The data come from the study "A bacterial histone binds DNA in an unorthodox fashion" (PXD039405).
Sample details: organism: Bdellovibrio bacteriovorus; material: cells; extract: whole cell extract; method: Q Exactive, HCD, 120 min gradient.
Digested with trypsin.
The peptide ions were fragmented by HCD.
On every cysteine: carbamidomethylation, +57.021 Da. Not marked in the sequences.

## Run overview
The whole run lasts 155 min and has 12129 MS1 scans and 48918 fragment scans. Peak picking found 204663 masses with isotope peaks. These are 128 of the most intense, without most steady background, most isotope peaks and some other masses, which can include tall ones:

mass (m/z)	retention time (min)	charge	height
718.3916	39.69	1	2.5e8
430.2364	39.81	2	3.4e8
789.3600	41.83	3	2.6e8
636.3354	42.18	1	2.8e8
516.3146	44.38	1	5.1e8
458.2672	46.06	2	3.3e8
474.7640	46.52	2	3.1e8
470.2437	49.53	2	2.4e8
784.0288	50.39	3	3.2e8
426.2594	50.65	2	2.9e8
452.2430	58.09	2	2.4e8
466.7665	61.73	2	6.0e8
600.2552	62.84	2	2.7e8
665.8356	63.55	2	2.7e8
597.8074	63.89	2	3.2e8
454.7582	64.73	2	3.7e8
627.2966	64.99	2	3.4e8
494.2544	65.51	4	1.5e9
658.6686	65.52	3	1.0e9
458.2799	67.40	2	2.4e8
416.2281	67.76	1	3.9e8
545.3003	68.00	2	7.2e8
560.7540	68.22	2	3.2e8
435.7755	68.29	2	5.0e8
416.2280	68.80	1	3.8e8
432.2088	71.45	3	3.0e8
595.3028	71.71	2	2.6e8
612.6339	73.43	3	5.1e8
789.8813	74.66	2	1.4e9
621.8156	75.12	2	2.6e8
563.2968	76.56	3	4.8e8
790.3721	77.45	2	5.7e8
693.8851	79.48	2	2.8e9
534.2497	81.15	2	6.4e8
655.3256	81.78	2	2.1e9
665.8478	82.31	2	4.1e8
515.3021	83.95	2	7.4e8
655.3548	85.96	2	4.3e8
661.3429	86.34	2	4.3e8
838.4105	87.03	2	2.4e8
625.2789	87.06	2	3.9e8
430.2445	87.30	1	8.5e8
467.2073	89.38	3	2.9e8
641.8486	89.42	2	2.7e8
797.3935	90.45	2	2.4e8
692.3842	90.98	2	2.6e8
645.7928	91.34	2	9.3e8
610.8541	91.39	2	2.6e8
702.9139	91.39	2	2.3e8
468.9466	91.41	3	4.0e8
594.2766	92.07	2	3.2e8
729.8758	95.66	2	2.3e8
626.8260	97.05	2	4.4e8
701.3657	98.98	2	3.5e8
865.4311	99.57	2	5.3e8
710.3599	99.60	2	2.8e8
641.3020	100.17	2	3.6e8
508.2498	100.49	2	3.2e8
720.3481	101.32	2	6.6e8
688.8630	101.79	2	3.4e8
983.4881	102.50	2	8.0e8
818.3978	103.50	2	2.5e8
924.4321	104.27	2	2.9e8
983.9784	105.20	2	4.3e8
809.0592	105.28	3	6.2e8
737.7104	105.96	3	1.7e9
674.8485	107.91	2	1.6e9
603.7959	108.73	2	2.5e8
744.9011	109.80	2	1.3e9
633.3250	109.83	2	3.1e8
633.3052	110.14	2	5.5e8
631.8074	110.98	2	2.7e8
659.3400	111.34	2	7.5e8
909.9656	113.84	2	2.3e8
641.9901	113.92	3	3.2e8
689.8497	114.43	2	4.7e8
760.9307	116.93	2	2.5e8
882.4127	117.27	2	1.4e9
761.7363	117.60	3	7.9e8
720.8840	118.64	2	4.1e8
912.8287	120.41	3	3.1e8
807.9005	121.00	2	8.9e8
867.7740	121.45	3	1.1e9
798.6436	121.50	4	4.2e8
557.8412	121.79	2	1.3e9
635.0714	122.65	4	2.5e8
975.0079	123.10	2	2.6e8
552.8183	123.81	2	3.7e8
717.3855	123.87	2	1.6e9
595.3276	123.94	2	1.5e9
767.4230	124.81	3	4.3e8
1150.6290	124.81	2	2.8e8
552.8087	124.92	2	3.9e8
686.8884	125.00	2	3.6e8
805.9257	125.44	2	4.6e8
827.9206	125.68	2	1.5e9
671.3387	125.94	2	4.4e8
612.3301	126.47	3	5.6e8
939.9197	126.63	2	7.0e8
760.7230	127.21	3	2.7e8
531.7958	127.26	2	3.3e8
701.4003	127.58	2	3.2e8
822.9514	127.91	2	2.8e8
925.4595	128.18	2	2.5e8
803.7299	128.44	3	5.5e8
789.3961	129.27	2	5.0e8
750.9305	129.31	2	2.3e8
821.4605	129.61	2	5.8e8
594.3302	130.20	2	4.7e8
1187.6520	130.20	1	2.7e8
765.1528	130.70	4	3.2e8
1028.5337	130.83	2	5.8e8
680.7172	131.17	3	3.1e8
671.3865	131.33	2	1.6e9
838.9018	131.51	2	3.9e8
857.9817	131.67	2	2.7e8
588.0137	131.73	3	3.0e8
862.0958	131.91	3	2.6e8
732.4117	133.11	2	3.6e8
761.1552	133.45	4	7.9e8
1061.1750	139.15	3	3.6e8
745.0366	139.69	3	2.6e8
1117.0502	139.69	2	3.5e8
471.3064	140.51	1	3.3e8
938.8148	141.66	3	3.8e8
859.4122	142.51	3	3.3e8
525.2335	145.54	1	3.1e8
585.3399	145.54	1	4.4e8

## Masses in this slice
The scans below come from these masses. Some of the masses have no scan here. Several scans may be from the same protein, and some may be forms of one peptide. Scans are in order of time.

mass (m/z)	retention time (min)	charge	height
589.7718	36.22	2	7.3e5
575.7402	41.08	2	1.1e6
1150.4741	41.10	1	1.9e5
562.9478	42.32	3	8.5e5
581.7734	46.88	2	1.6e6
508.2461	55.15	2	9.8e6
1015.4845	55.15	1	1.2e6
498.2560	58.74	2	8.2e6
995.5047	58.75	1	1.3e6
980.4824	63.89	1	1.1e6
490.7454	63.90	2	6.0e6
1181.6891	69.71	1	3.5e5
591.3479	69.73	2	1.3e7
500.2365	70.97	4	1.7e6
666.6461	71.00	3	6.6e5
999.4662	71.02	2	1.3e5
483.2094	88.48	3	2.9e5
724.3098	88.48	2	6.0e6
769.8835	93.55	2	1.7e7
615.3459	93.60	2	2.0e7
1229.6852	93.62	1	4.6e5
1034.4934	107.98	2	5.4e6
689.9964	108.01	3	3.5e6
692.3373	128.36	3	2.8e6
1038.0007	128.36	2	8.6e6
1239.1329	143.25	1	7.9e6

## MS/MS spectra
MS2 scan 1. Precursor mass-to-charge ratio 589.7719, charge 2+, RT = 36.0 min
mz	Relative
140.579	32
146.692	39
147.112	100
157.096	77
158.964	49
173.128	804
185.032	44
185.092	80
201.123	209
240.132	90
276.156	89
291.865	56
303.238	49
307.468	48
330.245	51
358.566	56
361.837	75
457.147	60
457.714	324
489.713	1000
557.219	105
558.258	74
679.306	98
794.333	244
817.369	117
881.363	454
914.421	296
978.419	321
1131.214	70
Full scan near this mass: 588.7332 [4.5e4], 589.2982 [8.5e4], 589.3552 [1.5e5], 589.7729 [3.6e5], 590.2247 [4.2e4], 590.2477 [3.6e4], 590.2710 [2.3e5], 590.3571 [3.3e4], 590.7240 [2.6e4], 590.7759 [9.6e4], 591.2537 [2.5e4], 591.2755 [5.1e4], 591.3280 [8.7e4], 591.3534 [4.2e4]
ID: SIPSDQEM(+15.99)QK
Probability correct: 0.99
Other candidates: none close
Fragment annotation:
mz,ion
147.112,y1
679.306,y5
794.333,y6
881.363,y7
978.419,y8
489.713,y8(2+)
201.123,b2
817.369,y7-CH4SO
914.421,y8-CH4SO
457.714,y8-CH4SO(2+)
173.128,a2
157.096,int(PS-CO)
185.092,int(PS)
557.219,int(PSDQE)

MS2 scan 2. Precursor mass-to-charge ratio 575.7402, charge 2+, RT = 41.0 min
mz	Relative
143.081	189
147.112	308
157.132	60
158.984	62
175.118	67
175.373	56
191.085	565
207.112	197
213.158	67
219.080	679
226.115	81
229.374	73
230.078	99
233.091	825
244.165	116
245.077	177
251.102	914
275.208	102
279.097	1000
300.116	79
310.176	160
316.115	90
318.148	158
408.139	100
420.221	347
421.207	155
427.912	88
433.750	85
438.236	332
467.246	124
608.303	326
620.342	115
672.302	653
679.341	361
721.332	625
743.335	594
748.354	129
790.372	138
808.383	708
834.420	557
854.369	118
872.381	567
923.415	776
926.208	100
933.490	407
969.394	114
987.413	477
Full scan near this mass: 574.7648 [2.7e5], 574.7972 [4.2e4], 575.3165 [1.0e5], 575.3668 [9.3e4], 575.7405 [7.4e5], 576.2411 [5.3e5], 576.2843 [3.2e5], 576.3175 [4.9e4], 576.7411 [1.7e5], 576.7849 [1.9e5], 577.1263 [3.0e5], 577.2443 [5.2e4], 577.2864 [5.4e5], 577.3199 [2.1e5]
ID: YDEASM(+15.99)QYK
Probability correct: 0.99
Other candidates: none close
Fragment annotation:
mz,ion
147.112,y1
310.176,y2
438.236,y3
672.302,y5
743.335,y6
872.381,y7
987.413,y8
279.097,b2
408.139,b3
420.221,y3-H2O
421.207,y3-NH3
608.303,y5-CH4SO
679.341,y6-CH4SO
808.383,y7-CH4SO
854.369,y7-H2O
923.415,y8-CH4SO
969.394,y8-H2O
251.102,a2
316.115,int(DEA)

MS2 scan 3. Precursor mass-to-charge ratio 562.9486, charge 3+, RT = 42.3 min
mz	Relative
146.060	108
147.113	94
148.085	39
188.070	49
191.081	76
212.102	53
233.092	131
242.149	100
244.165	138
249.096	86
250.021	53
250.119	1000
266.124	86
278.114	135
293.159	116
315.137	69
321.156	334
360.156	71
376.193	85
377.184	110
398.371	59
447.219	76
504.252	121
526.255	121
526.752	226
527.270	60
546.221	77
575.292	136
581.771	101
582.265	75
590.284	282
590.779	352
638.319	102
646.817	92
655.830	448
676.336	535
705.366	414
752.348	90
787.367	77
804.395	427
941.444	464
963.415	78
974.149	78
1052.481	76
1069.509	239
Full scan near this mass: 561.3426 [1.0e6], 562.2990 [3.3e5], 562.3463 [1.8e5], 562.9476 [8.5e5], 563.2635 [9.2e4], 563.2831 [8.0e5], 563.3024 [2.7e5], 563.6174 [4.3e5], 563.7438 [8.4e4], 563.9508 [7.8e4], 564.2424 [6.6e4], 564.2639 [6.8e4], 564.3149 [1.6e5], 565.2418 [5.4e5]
ID: NYVLQQHQTAQNSR
Probability correct: 0.99
Other candidates: none close
Fragment annotation:
mz,ion
376.193,y3
504.252,y4
575.292,y5
676.336,y6
804.395,y7
1069.509,y9
655.830,y11(2+)
705.366,y12(2+)
278.114,b2
377.184,b3
787.367,y7-NH3
1052.481,y9-NH3
526.255,y9-H2O(2+)
590.284,y10-H2O(2+)
590.779,y10-NH3(2+)
360.156,b3-NH3
250.119,a2
242.149,int(LQ)
266.124,int(QH)

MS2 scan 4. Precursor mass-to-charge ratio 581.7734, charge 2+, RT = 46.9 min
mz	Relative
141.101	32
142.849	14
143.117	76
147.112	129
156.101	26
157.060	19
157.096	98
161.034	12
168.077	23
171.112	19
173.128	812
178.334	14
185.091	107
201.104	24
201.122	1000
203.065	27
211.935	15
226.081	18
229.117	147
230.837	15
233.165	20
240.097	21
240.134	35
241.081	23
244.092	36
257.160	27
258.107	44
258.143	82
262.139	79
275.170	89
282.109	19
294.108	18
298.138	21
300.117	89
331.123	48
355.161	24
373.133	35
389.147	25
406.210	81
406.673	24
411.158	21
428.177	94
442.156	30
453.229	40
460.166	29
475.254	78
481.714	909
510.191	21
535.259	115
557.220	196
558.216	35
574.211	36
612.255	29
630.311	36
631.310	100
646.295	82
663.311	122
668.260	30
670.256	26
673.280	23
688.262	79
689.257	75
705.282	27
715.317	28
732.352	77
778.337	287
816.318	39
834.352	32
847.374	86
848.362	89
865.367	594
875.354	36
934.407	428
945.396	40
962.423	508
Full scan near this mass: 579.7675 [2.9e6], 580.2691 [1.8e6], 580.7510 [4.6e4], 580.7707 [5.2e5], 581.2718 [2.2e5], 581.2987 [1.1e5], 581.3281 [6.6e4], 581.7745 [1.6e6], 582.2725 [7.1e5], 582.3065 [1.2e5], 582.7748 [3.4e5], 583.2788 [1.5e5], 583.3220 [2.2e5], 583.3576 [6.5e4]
Compared with scan 1, the neutral mass is about 16.00 Da lighter. Recurring here: that scan's b2 and y1. Moved by the same mass, divided by the ion's charge: that scan's y5 to 663.311, y6 to 778.337, y7 to 865.367, y8 to 962.423, y8(2+) to 481.714.
ID: SIPSDQEMQK
Probability correct: 0.99
Other candidates: none close
Fragment annotation:
mz,ion
147.112,y1
275.170,y2
406.210,y3
663.311,y5
778.337,y6
865.367,y7
962.423,y8
481.714,y8(2+)
201.122,b2
257.160,y2-H2O
258.143,y2-NH3
945.396,y8-NH3
173.128,a2
157.096,int(PS-CO)
185.091,int(PS)
203.065,int(SD)
240.097,int(QE-H2O)
244.092,int(DQ)
258.107,int(QE)
282.109,int(PSD-H2O)
300.117,int(PSD)
331.123,int(SDQ)
373.133,int(DQE)
389.147,int(QEM)
428.177,int(PSDQ)
460.166,int(SDQE)
557.220,int(PSDQE)
688.262,int(PSDQEM)

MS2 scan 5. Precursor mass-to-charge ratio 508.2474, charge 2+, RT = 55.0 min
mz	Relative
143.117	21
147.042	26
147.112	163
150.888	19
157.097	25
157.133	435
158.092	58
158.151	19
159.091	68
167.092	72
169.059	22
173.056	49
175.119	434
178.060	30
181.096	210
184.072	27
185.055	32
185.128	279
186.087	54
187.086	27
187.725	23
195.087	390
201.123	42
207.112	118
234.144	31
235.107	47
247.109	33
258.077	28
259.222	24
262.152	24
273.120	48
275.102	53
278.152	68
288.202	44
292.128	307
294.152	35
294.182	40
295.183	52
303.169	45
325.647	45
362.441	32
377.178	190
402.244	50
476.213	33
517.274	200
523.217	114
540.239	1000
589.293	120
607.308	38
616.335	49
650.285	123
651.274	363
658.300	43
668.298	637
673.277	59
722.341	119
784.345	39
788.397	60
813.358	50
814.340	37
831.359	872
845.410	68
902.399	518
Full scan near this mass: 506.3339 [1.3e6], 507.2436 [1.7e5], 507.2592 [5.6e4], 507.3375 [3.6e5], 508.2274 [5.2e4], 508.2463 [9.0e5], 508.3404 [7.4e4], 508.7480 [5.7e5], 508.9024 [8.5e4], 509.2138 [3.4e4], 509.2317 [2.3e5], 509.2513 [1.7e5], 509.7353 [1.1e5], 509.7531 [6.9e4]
ID: LAYQYSDR
Probability correct: 0.99
Other candidates: none close
Fragment annotation:
mz,ion
175.119,y1
377.178,y3
540.239,y4
668.298,y5
831.359,y6
902.399,y7
185.128,b2
158.092,y1-NH3
273.120,y2-NH3
523.217,y4-NH3
650.285,y5-H2O
651.274,y5-NH3
325.647,y5-H2O(2+)
813.358,y6-H2O
814.340,y6-NH3
157.133,a2
207.112,int(AY-CO)
235.107,int(AY)
292.128,int(YQ)

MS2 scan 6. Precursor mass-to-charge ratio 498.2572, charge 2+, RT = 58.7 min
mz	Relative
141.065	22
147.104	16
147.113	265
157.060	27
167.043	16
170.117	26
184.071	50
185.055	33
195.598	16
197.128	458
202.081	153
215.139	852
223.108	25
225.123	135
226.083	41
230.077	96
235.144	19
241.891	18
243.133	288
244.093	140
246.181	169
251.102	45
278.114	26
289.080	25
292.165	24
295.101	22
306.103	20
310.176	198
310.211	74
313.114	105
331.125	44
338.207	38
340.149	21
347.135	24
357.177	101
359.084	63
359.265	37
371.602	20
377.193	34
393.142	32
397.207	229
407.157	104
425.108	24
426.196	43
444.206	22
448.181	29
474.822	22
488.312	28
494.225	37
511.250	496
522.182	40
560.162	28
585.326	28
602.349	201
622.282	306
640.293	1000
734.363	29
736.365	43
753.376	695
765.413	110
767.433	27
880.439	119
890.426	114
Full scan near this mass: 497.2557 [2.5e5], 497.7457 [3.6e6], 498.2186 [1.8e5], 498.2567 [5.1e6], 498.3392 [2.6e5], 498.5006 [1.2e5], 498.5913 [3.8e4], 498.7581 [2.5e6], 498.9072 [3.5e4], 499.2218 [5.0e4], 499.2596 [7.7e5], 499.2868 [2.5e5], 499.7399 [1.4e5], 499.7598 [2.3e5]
ID: ELIENSYK
Probability correct: 0.99
Other candidates: none close
Fragment annotation:
mz,ion
147.113,y1
310.176,y2
397.207,y3
511.250,y4
640.293,y5
753.376,y6
377.193,y6(2+)
243.133,b2
292.165,y2-H2O
494.225,y4-NH3
622.282,y5-H2O
225.123,b2-H2O
338.207,b3-H2O
215.139,a2
184.071,int(NS-H2O)
202.081,int(NS)
223.108,int(SY-CO)
226.083,int(EN-H2O)
244.093,int(EN)
251.102,int(SY)
313.114,int(ENS-H2O)
331.125,int(ENS)
357.177,int(IEN)
444.206,int(IENS)

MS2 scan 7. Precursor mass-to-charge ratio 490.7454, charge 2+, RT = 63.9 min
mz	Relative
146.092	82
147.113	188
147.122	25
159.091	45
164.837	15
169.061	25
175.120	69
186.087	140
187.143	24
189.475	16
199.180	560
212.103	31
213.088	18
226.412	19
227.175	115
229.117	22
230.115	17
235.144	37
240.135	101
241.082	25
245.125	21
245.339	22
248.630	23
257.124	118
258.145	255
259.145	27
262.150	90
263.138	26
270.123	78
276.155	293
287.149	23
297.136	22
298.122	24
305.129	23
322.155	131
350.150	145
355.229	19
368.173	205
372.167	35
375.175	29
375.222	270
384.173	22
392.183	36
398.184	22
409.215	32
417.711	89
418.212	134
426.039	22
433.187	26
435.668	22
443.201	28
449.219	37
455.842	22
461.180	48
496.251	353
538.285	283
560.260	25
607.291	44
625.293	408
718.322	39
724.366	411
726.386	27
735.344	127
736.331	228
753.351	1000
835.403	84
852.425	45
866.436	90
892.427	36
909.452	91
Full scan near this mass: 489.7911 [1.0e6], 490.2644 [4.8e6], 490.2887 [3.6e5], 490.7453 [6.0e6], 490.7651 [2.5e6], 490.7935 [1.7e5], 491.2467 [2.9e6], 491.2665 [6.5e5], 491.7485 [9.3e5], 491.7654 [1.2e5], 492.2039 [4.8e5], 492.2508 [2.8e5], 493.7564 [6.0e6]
ID: AGQWYVEK
Probability correct: 0.99
Other candidates: none close
Fragment annotation:
mz,ion
147.113,y1
276.155,y2
375.222,y3
538.285,y4
724.366,y5
852.425,y6
909.452,y7
257.124,b3
443.201,b4
258.145,y2-H2O
835.403,y6-NH3
417.711,y6-H2O(2+)
892.427,y7-NH3
372.167,int(GQW)
392.183,int(YVE)
449.219,int(WYV)
159.091,W immonium
Likely co-fragmented peptide: LLQESFSR [z=2] - y1 175.120, b2 227.175, y2 262.150, y4 496.251, y5 625.293, y6 753.351, y7 866.436

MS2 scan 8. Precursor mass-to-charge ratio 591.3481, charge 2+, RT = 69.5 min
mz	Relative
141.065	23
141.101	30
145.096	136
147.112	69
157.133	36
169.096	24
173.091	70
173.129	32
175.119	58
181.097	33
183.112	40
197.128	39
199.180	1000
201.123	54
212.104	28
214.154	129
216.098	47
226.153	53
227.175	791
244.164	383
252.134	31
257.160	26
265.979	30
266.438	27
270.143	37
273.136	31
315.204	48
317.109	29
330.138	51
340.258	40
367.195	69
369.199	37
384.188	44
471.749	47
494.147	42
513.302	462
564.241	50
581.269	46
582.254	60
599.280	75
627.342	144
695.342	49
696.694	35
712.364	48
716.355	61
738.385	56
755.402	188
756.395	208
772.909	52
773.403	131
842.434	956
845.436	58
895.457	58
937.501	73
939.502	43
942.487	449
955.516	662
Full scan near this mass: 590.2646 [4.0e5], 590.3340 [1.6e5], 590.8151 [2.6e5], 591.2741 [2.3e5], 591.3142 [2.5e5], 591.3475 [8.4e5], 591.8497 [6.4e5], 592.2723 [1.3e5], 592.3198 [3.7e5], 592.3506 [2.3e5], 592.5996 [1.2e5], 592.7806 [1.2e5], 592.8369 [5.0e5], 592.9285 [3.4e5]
ID: LLISQNPTAPK
Probability correct: 0.99
Other candidates: none close
Fragment annotation:
mz,ion
147.112,y1
244.164,y2
315.204,y3
513.302,y5
627.342,y6
755.402,y7
842.434,y8
955.516,y9
227.175,b2
340.258,b3
226.153,y2-H2O
369.199,y7-H2O(2+)
937.501,y9-H2O
199.180,a2
141.101,int(AP-CO)
145.096,int(TA-CO)
169.096,int(AP)
173.091,int(TA)
173.129,int(IS-CO)
183.112,int(IS-H2O)
201.123,int(IS)
212.104,int(NP)
216.098,int(SQ)
252.134,int(PTA-H2O)
270.143,int(PTA)
330.138,int(SQN)
367.195,int(PTAP)
384.188,int(NPTA)

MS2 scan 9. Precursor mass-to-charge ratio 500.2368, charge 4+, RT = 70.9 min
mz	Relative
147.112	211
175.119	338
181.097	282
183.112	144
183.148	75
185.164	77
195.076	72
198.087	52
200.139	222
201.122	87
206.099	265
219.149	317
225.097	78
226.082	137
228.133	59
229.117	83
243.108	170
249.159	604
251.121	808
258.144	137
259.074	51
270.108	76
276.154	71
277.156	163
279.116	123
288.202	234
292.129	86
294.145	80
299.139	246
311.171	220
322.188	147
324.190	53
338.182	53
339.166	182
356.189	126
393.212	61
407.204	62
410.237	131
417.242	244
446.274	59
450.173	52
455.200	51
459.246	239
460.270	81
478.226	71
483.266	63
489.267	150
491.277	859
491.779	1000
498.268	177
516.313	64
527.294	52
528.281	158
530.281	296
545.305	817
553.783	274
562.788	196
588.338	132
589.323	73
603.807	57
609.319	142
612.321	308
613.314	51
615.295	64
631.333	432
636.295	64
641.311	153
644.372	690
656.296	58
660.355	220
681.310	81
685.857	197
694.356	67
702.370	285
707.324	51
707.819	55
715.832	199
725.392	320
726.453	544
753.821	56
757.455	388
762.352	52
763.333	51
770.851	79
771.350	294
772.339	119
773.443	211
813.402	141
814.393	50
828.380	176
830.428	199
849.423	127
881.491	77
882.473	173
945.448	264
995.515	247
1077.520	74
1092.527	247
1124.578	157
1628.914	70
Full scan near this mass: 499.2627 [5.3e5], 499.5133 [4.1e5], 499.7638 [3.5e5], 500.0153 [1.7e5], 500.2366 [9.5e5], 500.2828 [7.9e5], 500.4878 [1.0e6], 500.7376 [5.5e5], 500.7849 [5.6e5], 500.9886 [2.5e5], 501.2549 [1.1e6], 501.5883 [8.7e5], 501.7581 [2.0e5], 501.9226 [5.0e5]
ID: LYYQSNHFDQATAHFR
Probability correct: 0.99
Other candidates: none close
Fragment annotation:
mz,ion
175.119,y1
322.188,y2
459.246,y3
530.281,y4
631.333,y5
702.370,y6
830.428,y7
945.448,y8
1092.527,y9
615.295,y10(2+)
715.832,y12(2+)
277.156,b2
613.314,y5-H2O
813.402,y7-NH3
407.204,y7-NH3(2+)
707.324,y12-NH3(2+)
770.851,y13-H2O(2+)
771.350,y13-NH3(2+)
249.159,a2
707.819,y12-NH3(2+)+i

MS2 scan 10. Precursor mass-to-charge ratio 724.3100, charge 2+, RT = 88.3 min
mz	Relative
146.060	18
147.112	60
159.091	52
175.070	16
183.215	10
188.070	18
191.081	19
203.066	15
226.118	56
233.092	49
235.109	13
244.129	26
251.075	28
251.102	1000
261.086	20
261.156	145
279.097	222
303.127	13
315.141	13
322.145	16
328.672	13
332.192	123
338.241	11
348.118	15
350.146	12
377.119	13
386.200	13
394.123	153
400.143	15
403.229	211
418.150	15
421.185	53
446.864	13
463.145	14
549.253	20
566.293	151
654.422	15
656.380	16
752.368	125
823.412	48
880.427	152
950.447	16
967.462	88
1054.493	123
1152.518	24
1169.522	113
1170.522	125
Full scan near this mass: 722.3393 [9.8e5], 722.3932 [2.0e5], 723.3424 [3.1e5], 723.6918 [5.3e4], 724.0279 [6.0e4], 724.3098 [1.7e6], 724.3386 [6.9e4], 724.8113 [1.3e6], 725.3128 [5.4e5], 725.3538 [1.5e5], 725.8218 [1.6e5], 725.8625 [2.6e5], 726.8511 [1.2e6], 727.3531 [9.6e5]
ID: DYDSSGAWYAANK
Probability correct: 0.99
Other candidates: none close
Fragment annotation:
mz,ion
147.112,y1
261.156,y2
332.192,y3
403.229,y4
566.293,y5
752.368,y6
823.412,y7
880.427,y8
967.462,y9
1054.493,y10
1169.522,y11
279.097,b2
394.123,b3
244.129,y2-NH3
386.200,y4-NH3
261.086,b2-H2O
463.145,b4-H2O
251.102,a2
175.070,int(SS)
203.066,int(DS)
235.109,int(YA)
303.127,int(SSGA)
421.185,int(AWY)
159.091,W immonium
1170.522,y11+i

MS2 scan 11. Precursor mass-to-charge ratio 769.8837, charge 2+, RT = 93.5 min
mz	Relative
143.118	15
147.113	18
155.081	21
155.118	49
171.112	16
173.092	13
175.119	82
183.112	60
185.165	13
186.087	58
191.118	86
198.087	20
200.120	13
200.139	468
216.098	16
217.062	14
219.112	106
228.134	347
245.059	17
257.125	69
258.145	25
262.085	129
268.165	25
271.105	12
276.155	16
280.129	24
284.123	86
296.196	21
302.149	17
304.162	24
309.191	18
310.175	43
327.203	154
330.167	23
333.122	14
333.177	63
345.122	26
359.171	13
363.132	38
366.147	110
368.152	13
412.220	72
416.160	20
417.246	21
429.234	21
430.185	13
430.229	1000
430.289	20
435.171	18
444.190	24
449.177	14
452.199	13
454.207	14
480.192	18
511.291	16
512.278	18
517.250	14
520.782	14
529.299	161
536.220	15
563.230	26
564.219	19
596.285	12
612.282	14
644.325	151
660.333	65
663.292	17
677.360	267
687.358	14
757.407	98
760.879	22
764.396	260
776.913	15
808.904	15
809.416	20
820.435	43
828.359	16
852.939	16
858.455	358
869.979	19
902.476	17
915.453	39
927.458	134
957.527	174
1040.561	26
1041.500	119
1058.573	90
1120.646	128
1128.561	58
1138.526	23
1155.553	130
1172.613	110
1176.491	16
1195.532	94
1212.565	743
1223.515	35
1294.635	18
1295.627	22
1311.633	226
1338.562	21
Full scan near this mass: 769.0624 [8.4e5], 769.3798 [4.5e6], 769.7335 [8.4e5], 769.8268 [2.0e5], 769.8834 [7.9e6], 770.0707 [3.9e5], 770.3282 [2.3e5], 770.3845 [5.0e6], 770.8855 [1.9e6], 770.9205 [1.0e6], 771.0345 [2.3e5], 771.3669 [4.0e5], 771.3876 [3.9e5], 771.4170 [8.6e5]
ID: NLVGNNYSPYLER
Probability correct: 0.99
Other candidates: none close
Fragment annotation:
mz,ion
175.119,y1
304.162,y2
417.246,y3
677.360,y5
764.396,y6
927.458,y7
1041.500,y8
1155.553,y9
1212.565,y10
1311.633,y11
228.134,b2
327.203,b3
660.333,y5-NH3
1138.526,y9-NH3
1195.532,y10-NH3
309.191,b3-H2O
310.175,b3-NH3
200.139,a2
760.879,parent-H2O(2+)
449.177,int(GNNY)
Likely co-fragmented peptide: FAM(+15.99)NTVTLDVPGEK [z=2] - y1 147.113, b2 219.112, y2 276.155, y3 333.177, b3 366.147, y4 430.229, b4 480.192, y5 529.299, y6 644.325, y7 757.407, y8 858.455, y9 957.527, y10 1058.573, y11 1172.613

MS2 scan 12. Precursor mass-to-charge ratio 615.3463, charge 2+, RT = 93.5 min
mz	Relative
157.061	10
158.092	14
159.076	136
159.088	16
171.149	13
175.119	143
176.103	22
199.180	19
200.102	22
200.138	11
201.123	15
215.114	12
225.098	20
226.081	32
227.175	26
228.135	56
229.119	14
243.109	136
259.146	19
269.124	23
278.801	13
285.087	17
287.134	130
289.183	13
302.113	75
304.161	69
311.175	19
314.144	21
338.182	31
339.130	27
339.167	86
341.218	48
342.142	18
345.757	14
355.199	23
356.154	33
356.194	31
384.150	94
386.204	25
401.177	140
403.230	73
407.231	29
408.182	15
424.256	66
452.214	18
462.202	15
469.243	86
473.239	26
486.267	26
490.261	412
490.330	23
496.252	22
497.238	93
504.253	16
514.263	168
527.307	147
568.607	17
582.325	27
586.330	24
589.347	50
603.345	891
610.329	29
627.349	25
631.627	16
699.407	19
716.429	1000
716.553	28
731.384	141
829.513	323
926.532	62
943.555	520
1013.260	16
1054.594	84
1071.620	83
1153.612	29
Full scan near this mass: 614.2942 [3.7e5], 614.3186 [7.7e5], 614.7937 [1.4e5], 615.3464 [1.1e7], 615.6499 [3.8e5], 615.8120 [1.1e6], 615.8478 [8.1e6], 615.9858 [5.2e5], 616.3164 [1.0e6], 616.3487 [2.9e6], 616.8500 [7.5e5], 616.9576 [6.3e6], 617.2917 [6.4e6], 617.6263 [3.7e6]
ID: SAQNLILSVER
Probability correct: 0.99
Other candidates: none close
Fragment annotation:
mz,ion
175.119,y1
304.161,y2
403.230,y3
490.261,y4
603.345,y5
716.429,y6
829.513,y7
943.555,y8
1071.620,y9
159.076,b2
287.134,b3
401.177,b4
514.263,b5
627.349,b6
926.532,b9
158.092,y1-NH3
386.204,y3-NH3
473.239,y4-NH3
699.407,y6-NH3
1054.594,y9-NH3
527.307,y9-H2O(2+)
269.124,b3-H2O
384.150,b4-NH3
496.252,b5-H2O
497.238,b5-NH3
486.267,a5
199.180,int(LI-CO)
200.102,int(AQ)
200.138,int(NL-CO)
201.123,int(LS)
215.114,int(QN-CO)
227.175,int(LI)
228.135,int(NL)
229.119,int(VE)
243.109,int(QN)
314.144,int(AQN)
341.218,int(NLI)
356.194,int(QNL)

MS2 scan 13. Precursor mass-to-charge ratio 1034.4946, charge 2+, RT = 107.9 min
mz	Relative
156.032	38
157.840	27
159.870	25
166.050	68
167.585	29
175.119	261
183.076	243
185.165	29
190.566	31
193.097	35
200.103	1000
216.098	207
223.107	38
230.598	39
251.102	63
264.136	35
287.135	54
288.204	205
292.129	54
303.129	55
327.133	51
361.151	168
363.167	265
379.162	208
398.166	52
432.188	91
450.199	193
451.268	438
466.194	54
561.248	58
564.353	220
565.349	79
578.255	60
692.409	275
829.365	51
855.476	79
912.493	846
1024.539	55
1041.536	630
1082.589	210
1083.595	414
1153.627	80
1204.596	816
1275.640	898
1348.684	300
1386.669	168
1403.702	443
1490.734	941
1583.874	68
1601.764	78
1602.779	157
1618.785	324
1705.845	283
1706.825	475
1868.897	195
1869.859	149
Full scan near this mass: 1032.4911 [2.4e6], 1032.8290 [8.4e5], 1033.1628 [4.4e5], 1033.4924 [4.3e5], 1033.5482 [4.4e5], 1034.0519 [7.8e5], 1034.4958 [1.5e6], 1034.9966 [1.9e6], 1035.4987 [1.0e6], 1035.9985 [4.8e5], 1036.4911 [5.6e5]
ID: AQYSQSQAYEGYQLYLR
Probability correct: 0.99
Other candidates: none close
Fragment annotation:
mz,ion
175.119,y1
288.204,y2
451.268,y3
564.353,y4
692.409,y5
855.476,y6
912.493,y7
1041.536,y8
1204.596,y9
1275.640,y10
1403.702,y11
1490.734,y12
1618.785,y13
1705.845,y14
1868.897,y15
200.103,b2
363.167,b3
450.199,b4
578.255,b5
1386.669,y11-NH3
1601.764,y13-NH3
183.076,b2-NH3
432.188,b4-H2O
216.098,int(SQ)
223.107,int(YS-CO)
251.102,int(YS)
264.136,int(QY-CO)
287.135,int(SQA)
292.129,int(QY)
303.129,int(SQS)
361.151,int(QYS-H2O)
379.162,int(QYS)
466.194,int(YSQS)

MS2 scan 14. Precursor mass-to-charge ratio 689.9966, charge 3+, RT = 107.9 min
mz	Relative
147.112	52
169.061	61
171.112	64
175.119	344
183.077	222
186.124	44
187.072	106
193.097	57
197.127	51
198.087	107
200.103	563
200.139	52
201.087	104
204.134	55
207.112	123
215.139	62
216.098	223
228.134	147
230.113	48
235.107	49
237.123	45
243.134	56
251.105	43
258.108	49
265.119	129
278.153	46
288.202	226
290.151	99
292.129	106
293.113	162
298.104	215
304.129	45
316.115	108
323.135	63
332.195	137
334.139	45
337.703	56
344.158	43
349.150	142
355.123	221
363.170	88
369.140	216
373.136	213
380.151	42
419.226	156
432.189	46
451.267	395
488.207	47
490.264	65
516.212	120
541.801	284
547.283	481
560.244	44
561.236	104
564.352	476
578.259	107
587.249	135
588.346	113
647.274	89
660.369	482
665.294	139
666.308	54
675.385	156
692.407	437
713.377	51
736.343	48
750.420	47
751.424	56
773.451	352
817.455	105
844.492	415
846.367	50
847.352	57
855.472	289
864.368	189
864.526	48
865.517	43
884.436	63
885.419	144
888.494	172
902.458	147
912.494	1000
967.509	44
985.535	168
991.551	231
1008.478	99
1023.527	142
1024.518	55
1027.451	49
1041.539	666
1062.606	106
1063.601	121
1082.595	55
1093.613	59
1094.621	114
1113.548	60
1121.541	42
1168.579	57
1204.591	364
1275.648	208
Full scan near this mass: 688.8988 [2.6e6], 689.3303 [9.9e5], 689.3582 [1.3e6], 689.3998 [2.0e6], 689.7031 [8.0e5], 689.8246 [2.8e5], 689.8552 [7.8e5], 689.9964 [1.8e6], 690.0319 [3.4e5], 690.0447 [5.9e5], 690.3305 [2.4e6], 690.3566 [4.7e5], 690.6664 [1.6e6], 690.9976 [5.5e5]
The same neutral mass as scan 13, at another charge and at about the same time. Recurring here: scan 13's y3, y4, y5, y6, y7, y8, y9 and y10.
ID: AQYSQSQAYEGYQLYLR
Probability correct: 0.99
Other candidates: none close
Fragment annotation:
mz,ion
175.119,y1
288.202,y2
451.267,y3
564.352,y4
692.407,y5
855.472,y6
912.494,y7
1041.539,y8
1204.591,y9
1275.648,y10
200.103,b2
363.170,b3
578.259,b5
665.294,b6
1027.451,b9
675.385,y5-NH3
1023.527,y8-H2O
1024.518,y8-NH3
183.077,b2-NH3
432.189,b4-H2O
560.244,b5-H2O
561.236,b5-NH3
647.274,b6-H2O
846.367,b8-H2O
847.352,b8-NH3
169.061,int(EG-H2O)
187.072,int(EG)
198.087,int(SQ-H2O)
207.112,int(AY-CO)
216.098,int(SQ)
235.107,int(AY)
251.105,int(YS)
265.119,int(YE-CO)
292.129,int(QY)
293.113,int(YE)
344.158,int(QSQ)
349.150,int(GYQ)

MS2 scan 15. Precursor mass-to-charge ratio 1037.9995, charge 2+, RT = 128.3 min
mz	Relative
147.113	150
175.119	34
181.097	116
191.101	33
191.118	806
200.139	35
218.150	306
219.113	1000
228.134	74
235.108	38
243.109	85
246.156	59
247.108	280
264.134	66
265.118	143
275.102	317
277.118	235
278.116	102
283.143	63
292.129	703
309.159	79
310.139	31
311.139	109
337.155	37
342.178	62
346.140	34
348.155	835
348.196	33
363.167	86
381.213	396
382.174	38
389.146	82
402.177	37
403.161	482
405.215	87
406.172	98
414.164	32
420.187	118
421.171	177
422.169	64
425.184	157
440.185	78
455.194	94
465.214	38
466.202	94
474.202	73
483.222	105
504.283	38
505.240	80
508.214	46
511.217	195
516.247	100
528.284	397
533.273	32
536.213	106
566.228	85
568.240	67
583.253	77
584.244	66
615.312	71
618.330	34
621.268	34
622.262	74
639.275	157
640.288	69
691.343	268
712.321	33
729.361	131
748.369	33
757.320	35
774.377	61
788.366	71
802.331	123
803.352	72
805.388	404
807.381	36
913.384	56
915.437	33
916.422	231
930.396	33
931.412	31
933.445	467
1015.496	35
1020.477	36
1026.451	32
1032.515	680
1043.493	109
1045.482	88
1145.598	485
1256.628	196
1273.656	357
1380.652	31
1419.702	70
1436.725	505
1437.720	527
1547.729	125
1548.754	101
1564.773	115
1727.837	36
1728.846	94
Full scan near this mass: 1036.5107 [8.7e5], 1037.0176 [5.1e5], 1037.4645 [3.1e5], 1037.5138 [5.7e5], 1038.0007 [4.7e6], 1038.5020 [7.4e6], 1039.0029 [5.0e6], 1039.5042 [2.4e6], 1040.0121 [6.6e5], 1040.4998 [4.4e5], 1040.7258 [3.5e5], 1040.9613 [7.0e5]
ID: AFEYQYQIVQNYFYAK
Probability correct: 0.99
Other candidates: none close
Fragment annotation:
mz,ion
147.113,y1
218.150,y2
381.213,y3
528.284,y4
691.343,y5
805.388,y6
933.445,y7
1032.515,y8
1145.598,y9
1273.656,y10
1436.725,y11
1564.773,y12
1727.837,y13
219.113,b2
348.155,b3
511.217,b4
639.275,b5
802.331,b6
930.396,b7
1043.493,b8
1547.729,b12
200.139,y2-H2O
788.366,y6-NH3
916.422,y7-NH3
1015.496,y8-NH3
1256.628,y10-NH3
1419.702,y11-NH3
774.377,y12-NH3(2+)
621.268,b5-H2O
913.384,b7-NH3
1026.451,b8-NH3
191.118,a2
483.222,a4
228.134,int(VQ)
235.108,int(YA)
243.109,int(QN)
264.134,int(YQ-CO)
277.118,int(FE)
283.143,int(YF-CO)
292.129,int(YQ)
311.139,int(YF)
342.178,int(VQN)
382.174,int(FYA)
403.161,int(EYQ-H2O)
405.215,int(YQI)
406.172,int(QNY)
420.187,int(QYQ)
421.171,int(EYQ)
422.169,int(FEY-H2O)
425.184,int(NYF)
440.185,int(FEY)
455.194,int(YQY)
474.202,int(YFY)
504.283,int(YQIV)
505.240,int(VQNY)
533.273,int(QYQI)
568.240,int(FEYQ)
583.253,int(YQYQ)
1437.720,y11+i

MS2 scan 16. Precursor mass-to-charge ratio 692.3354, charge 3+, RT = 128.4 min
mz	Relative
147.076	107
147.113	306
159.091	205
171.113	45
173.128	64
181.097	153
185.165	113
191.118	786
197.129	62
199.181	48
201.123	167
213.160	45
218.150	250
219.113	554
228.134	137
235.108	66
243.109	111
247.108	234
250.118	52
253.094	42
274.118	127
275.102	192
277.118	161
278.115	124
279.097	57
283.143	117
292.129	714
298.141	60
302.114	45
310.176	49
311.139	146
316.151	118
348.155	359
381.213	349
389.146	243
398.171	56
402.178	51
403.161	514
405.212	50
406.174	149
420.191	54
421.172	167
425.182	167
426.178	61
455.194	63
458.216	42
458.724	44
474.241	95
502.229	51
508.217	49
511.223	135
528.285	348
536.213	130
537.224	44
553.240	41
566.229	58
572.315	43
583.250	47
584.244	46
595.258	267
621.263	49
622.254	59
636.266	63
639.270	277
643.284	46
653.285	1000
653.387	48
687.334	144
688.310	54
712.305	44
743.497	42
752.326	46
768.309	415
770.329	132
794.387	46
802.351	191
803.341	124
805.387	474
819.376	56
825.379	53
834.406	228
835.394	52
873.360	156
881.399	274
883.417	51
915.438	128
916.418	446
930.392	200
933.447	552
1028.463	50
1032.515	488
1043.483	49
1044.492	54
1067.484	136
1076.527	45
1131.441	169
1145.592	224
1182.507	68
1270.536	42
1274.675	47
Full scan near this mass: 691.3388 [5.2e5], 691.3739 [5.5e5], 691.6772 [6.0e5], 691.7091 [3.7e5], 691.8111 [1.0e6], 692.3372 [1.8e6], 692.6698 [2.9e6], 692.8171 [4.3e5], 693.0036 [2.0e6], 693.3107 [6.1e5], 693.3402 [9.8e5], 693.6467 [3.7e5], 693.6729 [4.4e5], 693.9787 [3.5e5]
The same neutral mass as scan 15, in a different charge state and at about the same time. Recurring here: that scan's y1, y2, y3, y4, y6, y7, y8 and y9.
ID: AFEYQYQIVQNYFYAK
Probability correct: 0.99
Other candidates: none close
Fragment annotation:
mz,ion
147.113,y1
218.150,y2
381.213,y3
528.285,y4
805.387,y6
933.447,y7
1032.515,y8
1145.592,y9
219.113,b2
348.155,b3
511.223,b4
639.270,b5
930.392,b7
1043.483,b8
201.123,y2-NH3
916.418,y7-NH3
621.263,b5-H2O
622.254,b5-NH3
191.118,a2
403.161,int(EYQ-H2O)
405.212,int(YQI)
406.174,int(QNY)
420.191,int(QYQ)
421.172,int(EYQ)
425.182,int(NYF)
455.194,int(YQY)
553.240,int(QNYF)
583.250,int(YQYQ)
1044.492,b8+i

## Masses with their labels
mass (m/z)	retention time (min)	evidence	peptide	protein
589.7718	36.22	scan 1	SIPSDQEM(+15.99)QK	agmU
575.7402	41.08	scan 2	YDEASM(+15.99)QYK	agmU
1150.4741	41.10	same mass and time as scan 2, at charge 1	YDEASM(+15.99)QYK	agmU
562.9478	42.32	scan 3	NYVLQQHQTAQNSR	agmU
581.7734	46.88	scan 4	SIPSDQEMQK	agmU
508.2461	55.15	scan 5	LAYQYSDR	agmU
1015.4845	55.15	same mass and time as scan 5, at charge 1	LAYQYSDR	agmU
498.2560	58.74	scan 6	ELIENSYK	agmU
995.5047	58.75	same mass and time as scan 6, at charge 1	ELIENSYK	agmU
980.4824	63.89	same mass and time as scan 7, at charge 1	AGQWYVEK	agmU
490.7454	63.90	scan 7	AGQWYVEK	agmU
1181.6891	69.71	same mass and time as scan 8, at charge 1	LLISQNPTAPK	agmU
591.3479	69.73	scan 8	LLISQNPTAPK	agmU
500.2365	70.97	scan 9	LYYQSNHFDQATAHFR	agmU
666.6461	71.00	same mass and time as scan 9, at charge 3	LYYQSNHFDQATAHFR	agmU
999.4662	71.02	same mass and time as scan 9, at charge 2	LYYQSNHFDQATAHFR	agmU
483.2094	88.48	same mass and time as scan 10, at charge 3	DYDSSGAWYAANK	agmU
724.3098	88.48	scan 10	DYDSSGAWYAANK	agmU
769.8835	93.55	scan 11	NLVGNNYSPYLER	agmU
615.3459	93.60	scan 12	SAQNLILSVER	agmU
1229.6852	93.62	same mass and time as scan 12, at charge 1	SAQNLILSVER	agmU
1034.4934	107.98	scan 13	AQYSQSQAYEGYQLYLR	agmU
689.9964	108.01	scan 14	AQYSQSQAYEGYQLYLR	agmU
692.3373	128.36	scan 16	AFEYQYQIVQNYFYAK	agmU
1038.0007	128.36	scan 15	AFEYQYQIVQNYFYAK	agmU
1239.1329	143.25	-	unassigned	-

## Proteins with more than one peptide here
- Scans 1, 2, 3, 4, 5, 6, 7, 8, 9, 10, 11, 12, 13, 14, 15 and 16: 13 peptides of Adventurous gliding motility protein U (agmU, Q6MPL7). These scans cover residues 351-371, 383-409, 424-436, 440-447, 455-485, 510-518, 533-553, 574-581 and 598-613 of its 1066 residues.